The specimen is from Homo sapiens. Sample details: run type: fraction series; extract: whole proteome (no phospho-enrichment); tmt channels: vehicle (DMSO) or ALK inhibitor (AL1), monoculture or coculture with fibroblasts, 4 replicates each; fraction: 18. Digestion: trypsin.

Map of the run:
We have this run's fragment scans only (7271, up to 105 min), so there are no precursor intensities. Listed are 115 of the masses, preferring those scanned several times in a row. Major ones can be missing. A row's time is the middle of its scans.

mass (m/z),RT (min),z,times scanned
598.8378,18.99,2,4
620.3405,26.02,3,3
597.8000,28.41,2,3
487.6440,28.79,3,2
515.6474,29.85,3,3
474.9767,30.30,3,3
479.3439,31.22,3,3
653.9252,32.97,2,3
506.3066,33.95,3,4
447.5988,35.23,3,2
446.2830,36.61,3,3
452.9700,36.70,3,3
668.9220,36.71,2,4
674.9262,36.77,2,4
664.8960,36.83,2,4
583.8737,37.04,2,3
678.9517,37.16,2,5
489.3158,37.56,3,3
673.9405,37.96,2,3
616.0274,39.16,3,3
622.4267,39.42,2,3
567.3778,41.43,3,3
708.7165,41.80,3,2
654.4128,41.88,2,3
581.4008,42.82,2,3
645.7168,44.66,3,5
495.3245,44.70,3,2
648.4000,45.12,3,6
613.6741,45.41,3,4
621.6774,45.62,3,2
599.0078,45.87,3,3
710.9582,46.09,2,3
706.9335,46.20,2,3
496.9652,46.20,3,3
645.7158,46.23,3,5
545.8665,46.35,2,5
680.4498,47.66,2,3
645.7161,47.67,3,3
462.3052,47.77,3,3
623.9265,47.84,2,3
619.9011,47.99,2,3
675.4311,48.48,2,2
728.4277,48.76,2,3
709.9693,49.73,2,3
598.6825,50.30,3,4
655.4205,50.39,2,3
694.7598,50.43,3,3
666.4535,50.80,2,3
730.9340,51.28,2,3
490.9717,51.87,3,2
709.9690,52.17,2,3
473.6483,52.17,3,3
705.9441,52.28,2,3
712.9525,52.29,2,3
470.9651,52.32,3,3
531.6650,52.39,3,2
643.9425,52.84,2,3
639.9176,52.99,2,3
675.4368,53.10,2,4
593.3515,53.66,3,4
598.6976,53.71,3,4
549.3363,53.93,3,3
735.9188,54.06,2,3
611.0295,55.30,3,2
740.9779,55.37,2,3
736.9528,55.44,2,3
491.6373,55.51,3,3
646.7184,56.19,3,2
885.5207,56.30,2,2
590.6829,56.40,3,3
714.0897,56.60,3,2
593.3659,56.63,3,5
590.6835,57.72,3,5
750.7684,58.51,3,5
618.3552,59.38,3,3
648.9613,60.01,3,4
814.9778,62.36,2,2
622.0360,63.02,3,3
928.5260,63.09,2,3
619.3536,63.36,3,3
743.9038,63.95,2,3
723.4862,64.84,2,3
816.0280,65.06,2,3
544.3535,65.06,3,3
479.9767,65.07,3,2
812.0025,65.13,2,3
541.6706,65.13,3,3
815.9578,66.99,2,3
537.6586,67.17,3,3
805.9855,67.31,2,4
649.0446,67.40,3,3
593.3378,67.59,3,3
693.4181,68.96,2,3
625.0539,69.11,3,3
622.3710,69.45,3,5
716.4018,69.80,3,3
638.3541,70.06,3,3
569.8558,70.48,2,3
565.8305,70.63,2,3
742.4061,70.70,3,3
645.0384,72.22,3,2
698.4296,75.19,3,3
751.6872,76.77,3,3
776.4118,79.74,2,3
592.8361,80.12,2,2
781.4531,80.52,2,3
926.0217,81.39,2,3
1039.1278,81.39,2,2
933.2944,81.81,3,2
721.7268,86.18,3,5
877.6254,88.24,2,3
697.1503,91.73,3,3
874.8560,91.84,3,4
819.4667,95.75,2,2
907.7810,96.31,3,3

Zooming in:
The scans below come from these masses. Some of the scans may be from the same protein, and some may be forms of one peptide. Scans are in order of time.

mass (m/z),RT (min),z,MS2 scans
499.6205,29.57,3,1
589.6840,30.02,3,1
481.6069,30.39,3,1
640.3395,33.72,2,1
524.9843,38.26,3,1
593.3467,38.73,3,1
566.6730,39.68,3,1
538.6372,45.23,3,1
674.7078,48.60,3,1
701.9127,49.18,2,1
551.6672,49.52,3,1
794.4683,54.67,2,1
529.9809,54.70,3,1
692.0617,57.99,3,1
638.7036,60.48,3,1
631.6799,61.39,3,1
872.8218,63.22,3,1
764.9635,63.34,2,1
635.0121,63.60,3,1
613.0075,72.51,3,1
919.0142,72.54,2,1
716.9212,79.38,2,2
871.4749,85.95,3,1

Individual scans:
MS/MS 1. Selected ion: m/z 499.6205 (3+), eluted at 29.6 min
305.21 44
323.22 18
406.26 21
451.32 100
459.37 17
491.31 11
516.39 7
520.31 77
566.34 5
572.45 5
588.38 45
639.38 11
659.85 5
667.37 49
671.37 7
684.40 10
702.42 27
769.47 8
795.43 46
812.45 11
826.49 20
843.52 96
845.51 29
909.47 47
Identified fragments:
451.32,y1
588.38,y2
702.42,y3
406.26,b1
520.31,b2
667.37,b3
795.43,b4
909.47,b5
639.38,a3
305.21,cleaved tag
Best candidate: [TMTpro]-TNFQNHK[TMTpro]
Estimated probability: 99%
Runners-up: none
Protein: Rho-associated protein kinase 1 (ROCK1, Q13464)

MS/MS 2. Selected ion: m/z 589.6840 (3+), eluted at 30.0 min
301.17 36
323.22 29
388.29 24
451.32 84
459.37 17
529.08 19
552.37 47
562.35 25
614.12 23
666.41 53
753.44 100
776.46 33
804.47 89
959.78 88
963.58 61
Identified fragments:
451.32,y1
552.37,y2
666.41,y3
753.44,y4
963.58,y6
804.47,b5
776.46,a5
Best candidate: [TMTpro]-RSNAAPLSNTK[TMTpro]
Estimated probability: 99%
Runners-up: none
Protein: PHD finger protein 3 (PHF3, Q92576)

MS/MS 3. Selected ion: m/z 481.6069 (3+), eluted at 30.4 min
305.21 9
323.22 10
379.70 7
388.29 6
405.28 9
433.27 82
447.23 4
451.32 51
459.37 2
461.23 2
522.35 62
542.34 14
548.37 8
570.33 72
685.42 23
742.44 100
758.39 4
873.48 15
Identified fragments:
451.32,y1
522.35,y2
685.42,y3
742.44,y4
873.48,y5
433.27,b1
570.33,b2
758.39,b4
379.70,b4^2+
461.23,b5^2+
405.28,a1
542.34,a2
305.21,cleaved tag
Best candidate: [TMTpro]-QHMGYAK[TMTpro]
Estimated probability: 99%
Runners-up: none
Protein: Luc7-like protein 3 (LUC7L3, O95232)

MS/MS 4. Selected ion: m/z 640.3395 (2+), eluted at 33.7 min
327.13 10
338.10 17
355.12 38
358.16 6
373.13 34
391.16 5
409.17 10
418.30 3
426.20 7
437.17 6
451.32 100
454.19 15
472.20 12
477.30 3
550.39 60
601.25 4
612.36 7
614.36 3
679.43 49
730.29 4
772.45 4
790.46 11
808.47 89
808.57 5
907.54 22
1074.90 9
Identified fragments:
451.32,y1
550.39,y2
679.43,y3
808.47,y4
907.54,y5
373.13,b3
472.20,b4
601.25,b5
730.29,b6
790.46,y4-H2O
355.12,b3-H2O
454.19,b4-H2O
358.16,int EVE
Best candidate: ENEVEEVK[TMTpro]
Estimated probability: 99%
Runners-up: none
Protein: SERPINE1 mRNA-binding protein 1 (SERBP1, Q8NC51)

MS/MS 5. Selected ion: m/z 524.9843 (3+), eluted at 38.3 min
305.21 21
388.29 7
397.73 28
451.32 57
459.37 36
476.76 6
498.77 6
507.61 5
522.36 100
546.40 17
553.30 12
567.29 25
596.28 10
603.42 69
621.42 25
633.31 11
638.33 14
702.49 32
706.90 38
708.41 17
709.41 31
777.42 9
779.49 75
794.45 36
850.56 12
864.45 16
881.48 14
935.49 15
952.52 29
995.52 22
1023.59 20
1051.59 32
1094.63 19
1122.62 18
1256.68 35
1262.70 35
Identified fragments:
451.32,y1
522.36,y2
621.42,y3
779.49,y5
794.45,b4
397.73,b4^2+
881.48,b5
952.52,b6
476.76,b6^2+
1051.59,b7
1122.62,b8
1023.59,y7-H2O
777.42,b4-NH3
864.45,b5-NH3
935.49,b6-NH3
553.30,b8-NH3^2+
1094.63,a8
305.21,cleaved tag
Best candidate: [TMTpro]-RAFDSAVAK[TMTpro]
Estimated probability: 99%
Runners-up: none
Protein: MICOS complex subunit MIC60 (IMMT, Q16891)

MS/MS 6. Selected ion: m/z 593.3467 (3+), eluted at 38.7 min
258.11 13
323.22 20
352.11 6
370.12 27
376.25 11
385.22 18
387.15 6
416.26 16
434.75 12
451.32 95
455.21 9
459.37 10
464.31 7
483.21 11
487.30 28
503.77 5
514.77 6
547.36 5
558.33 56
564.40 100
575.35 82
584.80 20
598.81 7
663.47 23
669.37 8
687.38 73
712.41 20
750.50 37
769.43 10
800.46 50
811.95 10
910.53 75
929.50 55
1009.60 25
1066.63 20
Identified fragments:
451.32,y1
564.40,y2
663.47,y3
750.50,y4
910.53,y5
1009.60,y6
1066.63,y7
376.25,b1
575.35,b3
712.41,b4
769.43,b5
385.22,b5^2+
434.75,b6^2+
514.77,b7^2+
598.81,b9-H2O^2+
Best candidate: [TMTpro]-AAQHGVC[Carbamidomethyl]SVLK[TMTpro]
Estimated probability: 99%
Runners-up: none
Protein: RRP12-like protein (RRP12, Q5JTH9)

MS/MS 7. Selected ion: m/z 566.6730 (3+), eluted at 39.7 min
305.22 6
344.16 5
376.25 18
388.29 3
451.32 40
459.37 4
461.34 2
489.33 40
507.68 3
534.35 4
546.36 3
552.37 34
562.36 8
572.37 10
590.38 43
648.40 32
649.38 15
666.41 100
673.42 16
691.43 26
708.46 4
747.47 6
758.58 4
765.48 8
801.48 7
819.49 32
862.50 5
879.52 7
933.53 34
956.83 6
Identified fragments:
451.32,y1
552.37,y2
666.41,y3
765.48,y4
879.52,y5
376.25,b1
489.33,b2
590.38,b3
691.43,b4
819.49,b5
933.53,b6
534.35,y2-H2O
648.40,y3-H2O
649.38,y3-NH3
747.47,y4-H2O
862.50,y5-NH3
572.37,b3-H2O
673.42,b4-H2O
801.48,b5-H2O
461.34,a2
344.16,int TQN
305.22,cleaved tag
Best candidate: [TMTpro]-AITTQNVNTK[TMTpro]
Estimated probability: 99%
Runners-up: none
Protein: Mothers against decapentaplegic homolog 3 (SMAD3, P84022)

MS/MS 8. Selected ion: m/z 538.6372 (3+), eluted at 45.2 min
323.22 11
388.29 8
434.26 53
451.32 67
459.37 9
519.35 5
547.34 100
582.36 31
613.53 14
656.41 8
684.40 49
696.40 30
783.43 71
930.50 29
Identified fragments:
451.32,y1
582.36,y2
696.40,y3
783.43,y4
930.50,y5
434.26,b1
547.34,b2
684.40,b3
519.35,a2
656.41,a3
Best candidate: [TMTpro]-ELHFSNMK[TMTpro]
Estimated probability: 99%
Runners-up: none
Protein: Pleckstrin homology-like domain family A member 1 (PHLDA1, Q8WV24)

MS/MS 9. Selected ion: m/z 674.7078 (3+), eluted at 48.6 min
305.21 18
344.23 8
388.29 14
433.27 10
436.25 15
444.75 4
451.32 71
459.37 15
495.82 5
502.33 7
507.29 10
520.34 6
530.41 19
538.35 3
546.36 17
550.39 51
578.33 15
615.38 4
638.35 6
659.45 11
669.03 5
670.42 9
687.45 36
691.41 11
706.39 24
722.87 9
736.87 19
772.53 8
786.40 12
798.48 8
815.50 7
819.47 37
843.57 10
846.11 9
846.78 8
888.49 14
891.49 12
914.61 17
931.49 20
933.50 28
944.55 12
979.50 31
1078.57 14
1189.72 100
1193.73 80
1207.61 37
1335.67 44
Identified fragments:
451.32,y1
550.39,y2
687.45,y3
344.23,y3^2+
815.50,y4
944.55,y5
433.27,b1
546.36,b2
706.39,b3
819.47,b4
979.50,b5
1078.57,b6
1207.61,b7
1335.67,b8
736.87,b9^2+
786.40,b10^2+
670.42,y3-NH3
798.48,y4-NH3
669.03,p-NH3^3+
305.21,cleaved tag
Best candidate: [TMTpro]-QLC[Carbamidomethyl]LC[Carbamidomethyl]VEQHVK[TMTpro]
Estimated probability: 99%
Runners-up: none
Protein: Microtubule-actin cross-linking factor 1, isoforms 1/2/3/4/5 (MACF1, Q9UPN3)

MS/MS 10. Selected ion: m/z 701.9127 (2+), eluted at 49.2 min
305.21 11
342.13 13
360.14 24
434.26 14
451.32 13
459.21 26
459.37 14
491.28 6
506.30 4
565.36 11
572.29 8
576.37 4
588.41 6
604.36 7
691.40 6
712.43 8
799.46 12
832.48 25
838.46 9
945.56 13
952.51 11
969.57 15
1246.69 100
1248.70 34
Identified fragments:
451.32,y1
565.36,y2
712.43,y3
799.46,y4
969.57,y6
434.26,b1
491.28,b2
604.36,b3
691.40,b4
838.46,b5
952.51,b6
576.37,a3
305.21,cleaved tag
Best candidate: [TMTpro]-EGLSFNK[TMTpro]
Estimated probability: 99%
Runners-up: none
Protein: DBH-like monooxygenase protein 1 (MOXD1, Q6UVY6)

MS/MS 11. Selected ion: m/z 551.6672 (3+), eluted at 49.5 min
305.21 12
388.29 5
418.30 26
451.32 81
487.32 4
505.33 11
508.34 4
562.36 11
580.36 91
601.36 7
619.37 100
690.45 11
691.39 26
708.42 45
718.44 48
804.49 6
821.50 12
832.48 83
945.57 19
Identified fragments:
451.32,y1
580.36,y2
708.42,y3
821.50,y4
418.30,b1
505.33,b2
619.37,b3
718.44,b4
832.48,b5
945.57,b6
562.36,y2-H2O
691.39,y3-NH3
487.32,b2-H2O
601.36,b3-H2O
690.45,a4
804.49,a5
305.21,cleaved tag
Best candidate: [TMTpro]-LSNVNLQEK[TMTpro]
Estimated probability: 99%
Runners-up: none
Protein: Nucleolar complex protein 2 homolog (NOC2L, Q9Y3T9)

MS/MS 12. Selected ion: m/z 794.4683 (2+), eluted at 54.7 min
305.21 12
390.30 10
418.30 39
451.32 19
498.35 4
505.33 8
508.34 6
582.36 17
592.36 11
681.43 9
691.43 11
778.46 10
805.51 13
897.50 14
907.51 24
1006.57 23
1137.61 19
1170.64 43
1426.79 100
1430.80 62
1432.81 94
Identified fragments:
451.32,y1
582.36,y2
681.43,y3
897.50,y5
1170.64,y8
418.30,b1
505.33,b2
592.36,b3
691.43,b4
778.46,b5
907.51,b6
1006.57,b7
1137.61,b8
390.30,a1
305.21,cleaved tag
Best candidate: [TMTpro]-ISSVSEVMK[TMTpro]
Estimated probability: 99%
Runners-up: none
Protein: MICOS complex subunit MIC60 (IMMT, Q16891)

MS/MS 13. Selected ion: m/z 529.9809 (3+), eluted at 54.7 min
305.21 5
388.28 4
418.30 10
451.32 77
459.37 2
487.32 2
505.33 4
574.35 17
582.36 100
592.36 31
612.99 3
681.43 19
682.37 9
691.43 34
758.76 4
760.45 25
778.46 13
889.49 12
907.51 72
Same neutral mass as scan 12, at another charge and at about the same time. The peaks in common include that scan's b2, b3, b4, b5, b6, y1, y2 and y3.
Identified fragments:
451.32,y1
582.36,y2
681.43,y3
418.30,b1
505.33,b2
592.36,b3
691.43,b4
778.46,b5
907.51,b6
487.32,b2-H2O
574.35,b3-H2O
760.45,b5-H2O
889.49,b6-H2O
305.21,cleaved tag
Best candidate: [TMTpro]-ISSVSEVMK[TMTpro]
Estimated probability: 99%
Runners-up: none
Protein: MICOS complex subunit MIC60 (IMMT, Q16891)

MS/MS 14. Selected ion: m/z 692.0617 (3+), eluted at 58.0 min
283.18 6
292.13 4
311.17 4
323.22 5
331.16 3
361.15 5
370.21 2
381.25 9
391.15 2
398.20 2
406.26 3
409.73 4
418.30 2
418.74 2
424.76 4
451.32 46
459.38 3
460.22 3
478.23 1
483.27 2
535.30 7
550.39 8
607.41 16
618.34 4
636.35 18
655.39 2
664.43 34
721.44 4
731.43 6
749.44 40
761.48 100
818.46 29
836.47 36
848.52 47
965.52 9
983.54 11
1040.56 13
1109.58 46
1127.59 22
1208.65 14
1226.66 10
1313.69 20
Identified fragments:
451.32,y1
550.39,y2
607.41,y3
664.43,y4
761.48,y5
381.25,y5^2+
848.52,y6
424.76,y6^2+
406.26,b1
535.30,b2
636.35,b3
749.44,b4
836.47,b5
983.54,b6
1040.56,b7
1127.59,b8
1226.66,b9
1313.69,b10
618.34,b3-H2O
731.43,b4-H2O
818.46,b5-H2O
965.52,b6-H2O
1109.58,b8-H2O
1208.65,b9-H2O
721.44,a4
292.13,int SFG
311.17,int PGGV
331.16,int GSVS
Best candidate: [TMTpro]-TETISFGSVSPGGVK[TMTpro]
Estimated probability: 99%
Runners-up: none
Protein: Band 4.1-like protein 3 (EPB41L3, Q9Y2J2)

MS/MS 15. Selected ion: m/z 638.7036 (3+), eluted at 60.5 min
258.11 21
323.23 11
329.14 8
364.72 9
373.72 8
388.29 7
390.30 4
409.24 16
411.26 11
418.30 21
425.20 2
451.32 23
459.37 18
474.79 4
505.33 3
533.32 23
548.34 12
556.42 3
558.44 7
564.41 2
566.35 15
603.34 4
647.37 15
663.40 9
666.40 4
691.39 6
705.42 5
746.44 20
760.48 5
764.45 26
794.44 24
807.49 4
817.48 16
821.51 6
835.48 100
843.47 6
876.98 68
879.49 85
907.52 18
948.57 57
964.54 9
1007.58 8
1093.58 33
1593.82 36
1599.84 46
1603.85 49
Identified fragments:
451.32,y1
566.35,y2
821.51,y4
411.26,y4^2+
1007.58,y6
691.39,y9^2+
418.30,b1
533.32,b2
647.37,b3
794.44,b4
907.52,b5
964.54,b6
1093.58,b7
548.34,y2-H2O
705.42,y3-NH3
390.30,a1
505.33,a2
Best candidate: [TMTpro]-LDNFLGEVRDK[TMTpro]
Estimated probability: 99%
Runners-up: none
Protein: Microtubule-actin cross-linking factor 1, isoforms 1/2/3/4/5 (MACF1, Q9UPN3)

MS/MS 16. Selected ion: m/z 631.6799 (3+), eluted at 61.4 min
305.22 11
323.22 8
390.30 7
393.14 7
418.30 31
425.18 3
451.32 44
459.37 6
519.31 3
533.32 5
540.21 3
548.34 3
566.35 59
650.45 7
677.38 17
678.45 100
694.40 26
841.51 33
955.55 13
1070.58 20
Identified fragments:
451.32,y1
566.35,y2
694.40,y3
418.30,b1
678.45,b3
841.51,b4
955.55,b5
1070.58,b6
548.34,y2-H2O
677.38,y3-NH3
390.30,a1
650.45,a3
393.14,int YND
425.18,int FYN
540.21,int FYND
305.22,cleaved tag
Best candidate: [TMTpro]-ILFYNDEQDK[TMTpro]
Estimated probability: 99%
Runners-up: none
Protein: Rho-associated protein kinase 1 (ROCK1, Q13464)

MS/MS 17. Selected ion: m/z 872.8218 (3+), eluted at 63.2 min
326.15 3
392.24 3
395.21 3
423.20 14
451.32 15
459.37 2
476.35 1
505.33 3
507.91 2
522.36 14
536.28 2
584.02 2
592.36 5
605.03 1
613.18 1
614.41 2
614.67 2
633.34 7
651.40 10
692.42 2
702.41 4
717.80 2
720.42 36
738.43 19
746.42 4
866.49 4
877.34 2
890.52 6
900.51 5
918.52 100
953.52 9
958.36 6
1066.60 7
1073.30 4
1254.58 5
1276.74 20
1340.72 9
Identified fragments:
451.32,y1
522.36,y2
651.40,y3
738.43,y4
866.49,y5
953.52,y6
1066.60,y7
1276.74,y9
392.24,b1
505.33,b2
592.36,b3
720.42,b4
918.52,b6
1340.72,b10
702.41,b4-H2O
692.42,a4
890.52,a6
326.15,int PPM
423.20,int PPPM
536.28,int PPMPI
633.34,int PPPMPI
Best candidate: [TMTpro]-SLSQPTPPPMPILSQSEAK[TMTpro]
Estimated probability: 99%
Runners-up: none
Protein: Microtubule-actin cross-linking factor 1, isoforms 1/2/3/4/5 (MACF1, Q9UPN3)

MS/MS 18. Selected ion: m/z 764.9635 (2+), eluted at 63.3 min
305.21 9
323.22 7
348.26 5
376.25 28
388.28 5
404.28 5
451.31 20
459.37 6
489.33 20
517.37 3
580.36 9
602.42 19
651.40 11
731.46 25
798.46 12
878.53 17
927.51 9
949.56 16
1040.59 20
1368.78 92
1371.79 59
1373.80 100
Identified fragments:
451.31,y1
580.36,y2
651.40,y3
798.46,y4
927.51,y5
1040.59,y6
376.25,b1
489.33,b2
602.42,b3
731.46,b4
878.53,b5
949.56,b6
348.26,a1
305.21,cleaved tag
Best candidate: [TMTpro]-AILEFAEK[TMTpro]
Estimated probability: 99%
Runners-up: none
Protein: Tyrosine-protein phosphatase non-receptor type 9 (PTPN9, P43378)

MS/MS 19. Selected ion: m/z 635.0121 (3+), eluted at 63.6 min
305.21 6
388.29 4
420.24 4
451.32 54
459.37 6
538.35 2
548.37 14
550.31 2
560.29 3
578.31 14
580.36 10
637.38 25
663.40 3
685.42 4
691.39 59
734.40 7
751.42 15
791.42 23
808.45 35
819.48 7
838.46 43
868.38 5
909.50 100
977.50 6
Identified fragments:
451.32,y1
580.36,y2
637.38,y3
751.42,y4
808.45,y5
420.24,b1
578.31,b3
691.39,b4
838.46,b5
909.50,b6
734.40,y4-NH3
791.42,y5-NH3
977.50,y6-NH3
560.29,b3-H2O
550.31,a3
663.40,a4
305.21,cleaved tag
Best candidate: [TMTpro]-DGTLFAWGNGEK[TMTpro]
Estimated probability: 99%
Runners-up: none
Protein: Eukaryotic translation initiation factor 2A (EIF2A, Q9BY44)

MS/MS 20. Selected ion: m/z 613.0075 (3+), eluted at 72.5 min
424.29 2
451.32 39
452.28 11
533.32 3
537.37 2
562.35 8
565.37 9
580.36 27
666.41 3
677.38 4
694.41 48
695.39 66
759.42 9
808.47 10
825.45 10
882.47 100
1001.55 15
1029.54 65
Identified fragments:
451.32,y1
580.36,y2
695.39,y3
808.47,y4
452.28,b1
565.37,b2
694.41,b3
825.45,b4
882.47,b5
1029.54,b6
562.35,y2-H2O
677.38,y3-H2O
424.29,a1
537.37,a2
666.41,a3
1001.55,a6
Best candidate: [TMTpro]-FIEMGFIDEK[TMTpro]
Estimated probability: 99%
Runners-up: none
Protein: Prolyl endopeptidase FAP (FAP, Q12884)

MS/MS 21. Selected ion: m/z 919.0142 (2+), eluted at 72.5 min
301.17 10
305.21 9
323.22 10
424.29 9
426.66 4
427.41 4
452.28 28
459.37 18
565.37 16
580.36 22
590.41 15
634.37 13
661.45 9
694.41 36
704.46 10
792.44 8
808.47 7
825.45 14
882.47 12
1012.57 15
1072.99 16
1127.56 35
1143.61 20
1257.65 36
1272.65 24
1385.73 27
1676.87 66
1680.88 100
Same neutral mass as scan 20, at another charge and at about the same time. Shared peaks include scan 20's b1, b2, b3, b4, b5, y2 and y4.
Identified fragments:
580.36,y2
808.47,y4
1012.57,y6
1143.61,y7
1272.65,y8
1385.73,y9
452.28,b1
565.37,b2
694.41,b3
825.45,b4
882.47,b5
1257.65,b8
424.29,a1
305.21,cleaved tag
Best candidate: [TMTpro]-FIEMGFIDEK[TMTpro]
Estimated probability: 90%
Runners-up: none
Protein: Prolyl endopeptidase FAP (FAP, Q12884)

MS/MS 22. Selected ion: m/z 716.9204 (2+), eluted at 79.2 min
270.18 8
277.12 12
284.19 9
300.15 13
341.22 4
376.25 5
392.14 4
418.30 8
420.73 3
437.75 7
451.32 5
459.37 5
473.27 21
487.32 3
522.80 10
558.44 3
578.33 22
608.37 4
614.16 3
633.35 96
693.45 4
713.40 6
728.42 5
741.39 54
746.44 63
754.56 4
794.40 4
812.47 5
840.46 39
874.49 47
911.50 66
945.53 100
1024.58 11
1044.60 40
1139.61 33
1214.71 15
Identified fragments:
376.25,b1
633.35,b3
746.44,b4
874.49,b5
945.53,b6
1044.60,b7
1214.71,b9
728.42,b4-H2O
270.18,int VLG
284.19,int AVL
341.22,int AVLG
Best candidate: [TMTpro]-AQELQAVLGLS
Estimated probability: 99%
Runners-up: none
Protein: Importin-4 (IPO4, Q8TEX9)

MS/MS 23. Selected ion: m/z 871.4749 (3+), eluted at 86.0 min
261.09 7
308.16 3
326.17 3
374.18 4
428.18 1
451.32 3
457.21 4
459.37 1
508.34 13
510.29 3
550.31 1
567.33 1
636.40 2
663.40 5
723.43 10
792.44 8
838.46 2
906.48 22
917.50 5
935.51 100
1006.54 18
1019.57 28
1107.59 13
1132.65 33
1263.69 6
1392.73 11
Identified fragments:
451.32,y1
508.34,y2
636.40,y3
723.43,y4
838.46,y5
935.51,y6
1006.54,y7
1107.59,y8
550.31,b3
663.40,b4
792.44,b5
906.48,b6
1019.57,b7
1132.65,b8
1263.69,b9
1392.73,b10
917.50,y6-H2O
261.09,int ME
374.18,int IME
428.18,int PDSQ
Best candidate: [TMTpro]-GTSLENLIMEITAPDSQGK[TMTpro]
Estimated probability: 99%
Runners-up: none
Protein: Microtubule-actin cross-linking factor 1, isoforms 1/2/3/4/5 (MACF1, Q9UPN3)

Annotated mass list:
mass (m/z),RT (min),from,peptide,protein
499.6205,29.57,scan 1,[TMTpro]-TNFQNHK[TMTpro],ROCK1
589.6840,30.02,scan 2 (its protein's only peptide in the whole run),[TMTpro]-RSNAAPLSNTK[TMTpro],PHF3 (rests on one peptide)
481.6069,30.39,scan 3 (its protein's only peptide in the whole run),[TMTpro]-QHMGYAK[TMTpro],LUC7L3 (rests on one peptide)
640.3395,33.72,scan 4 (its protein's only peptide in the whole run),ENEVEEVK[TMTpro],SERBP1 (rests on one peptide)
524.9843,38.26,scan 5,[TMTpro]-RAFDSAVAK[TMTpro],IMMT
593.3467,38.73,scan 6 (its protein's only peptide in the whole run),[TMTpro]-AAQHGVC[Carbamidomethyl]SVLK[TMTpro],RRP12 (rests on one peptide)
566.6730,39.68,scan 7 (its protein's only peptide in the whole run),[TMTpro]-AITTQNVNTK[TMTpro],SMAD3 (rests on one peptide)
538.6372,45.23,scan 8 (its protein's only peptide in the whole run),[TMTpro]-ELHFSNMK[TMTpro],PHLDA1 (rests on one peptide)
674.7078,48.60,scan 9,[TMTpro]-QLC[Carbamidomethyl]LC[Carbamidomethyl]VEQHVK[TMTpro],MACF1
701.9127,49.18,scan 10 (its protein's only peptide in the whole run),[TMTpro]-EGLSFNK[TMTpro],MOXD1 (rests on one peptide)
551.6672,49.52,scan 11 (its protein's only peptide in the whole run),[TMTpro]-LSNVNLQEK[TMTpro],NOC2L (rests on one peptide)
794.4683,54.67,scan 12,[TMTpro]-ISSVSEVMK[TMTpro],IMMT
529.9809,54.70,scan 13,[TMTpro]-ISSVSEVMK[TMTpro],IMMT
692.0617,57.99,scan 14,[TMTpro]-TETISFGSVSPGGVK[TMTpro],EPB41L3
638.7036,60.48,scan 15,[TMTpro]-LDNFLGEVRDK[TMTpro],MACF1
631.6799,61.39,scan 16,[TMTpro]-ILFYNDEQDK[TMTpro],ROCK1
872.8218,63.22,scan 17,[TMTpro]-SLSQPTPPPMPILSQSEAK[TMTpro],MACF1
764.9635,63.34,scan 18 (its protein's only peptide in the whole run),[TMTpro]-AILEFAEK[TMTpro],PTPN9 (rests on one peptide)
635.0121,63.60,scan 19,[TMTpro]-DGTLFAWGNGEK[TMTpro],EIF2A
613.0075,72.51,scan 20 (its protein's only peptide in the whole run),[TMTpro]-FIEMGFIDEK[TMTpro],FAP (rests on one peptide)
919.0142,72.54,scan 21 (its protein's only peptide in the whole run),[TMTpro]-FIEMGFIDEK[TMTpro],FAP (rests on one peptide)
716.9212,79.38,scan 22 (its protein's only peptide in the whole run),[TMTpro]-AQELQAVLGLS,IPO4 (rests on one peptide)
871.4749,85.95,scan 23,[TMTpro]-GTSLENLIMEITAPDSQGK[TMTpro],MACF1

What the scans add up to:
- Scans 1 and 16: 2 peptides of Rho-associated protein kinase 1 (ROCK1, Q13464). These scans cover residues 1150-1159 and 1221-1227 of its 1354 residues.
- Scans 5, 12 and 13: 2 peptides of MICOS complex subunit MIC60 (IMMT, Q16891). These scans cover residues 111-119 and 443-451 of its 758 residues.
- Scans 9, 15, 17 and 23: 4 peptides of Microtubule-actin cross-linking factor 1, isoforms 1/2/3/4/5 (MACF1, Q9UPN3). These scans cover residues 773-783, 4390-4408, 6631-6641 and 6967-6985 of its 7388 residues.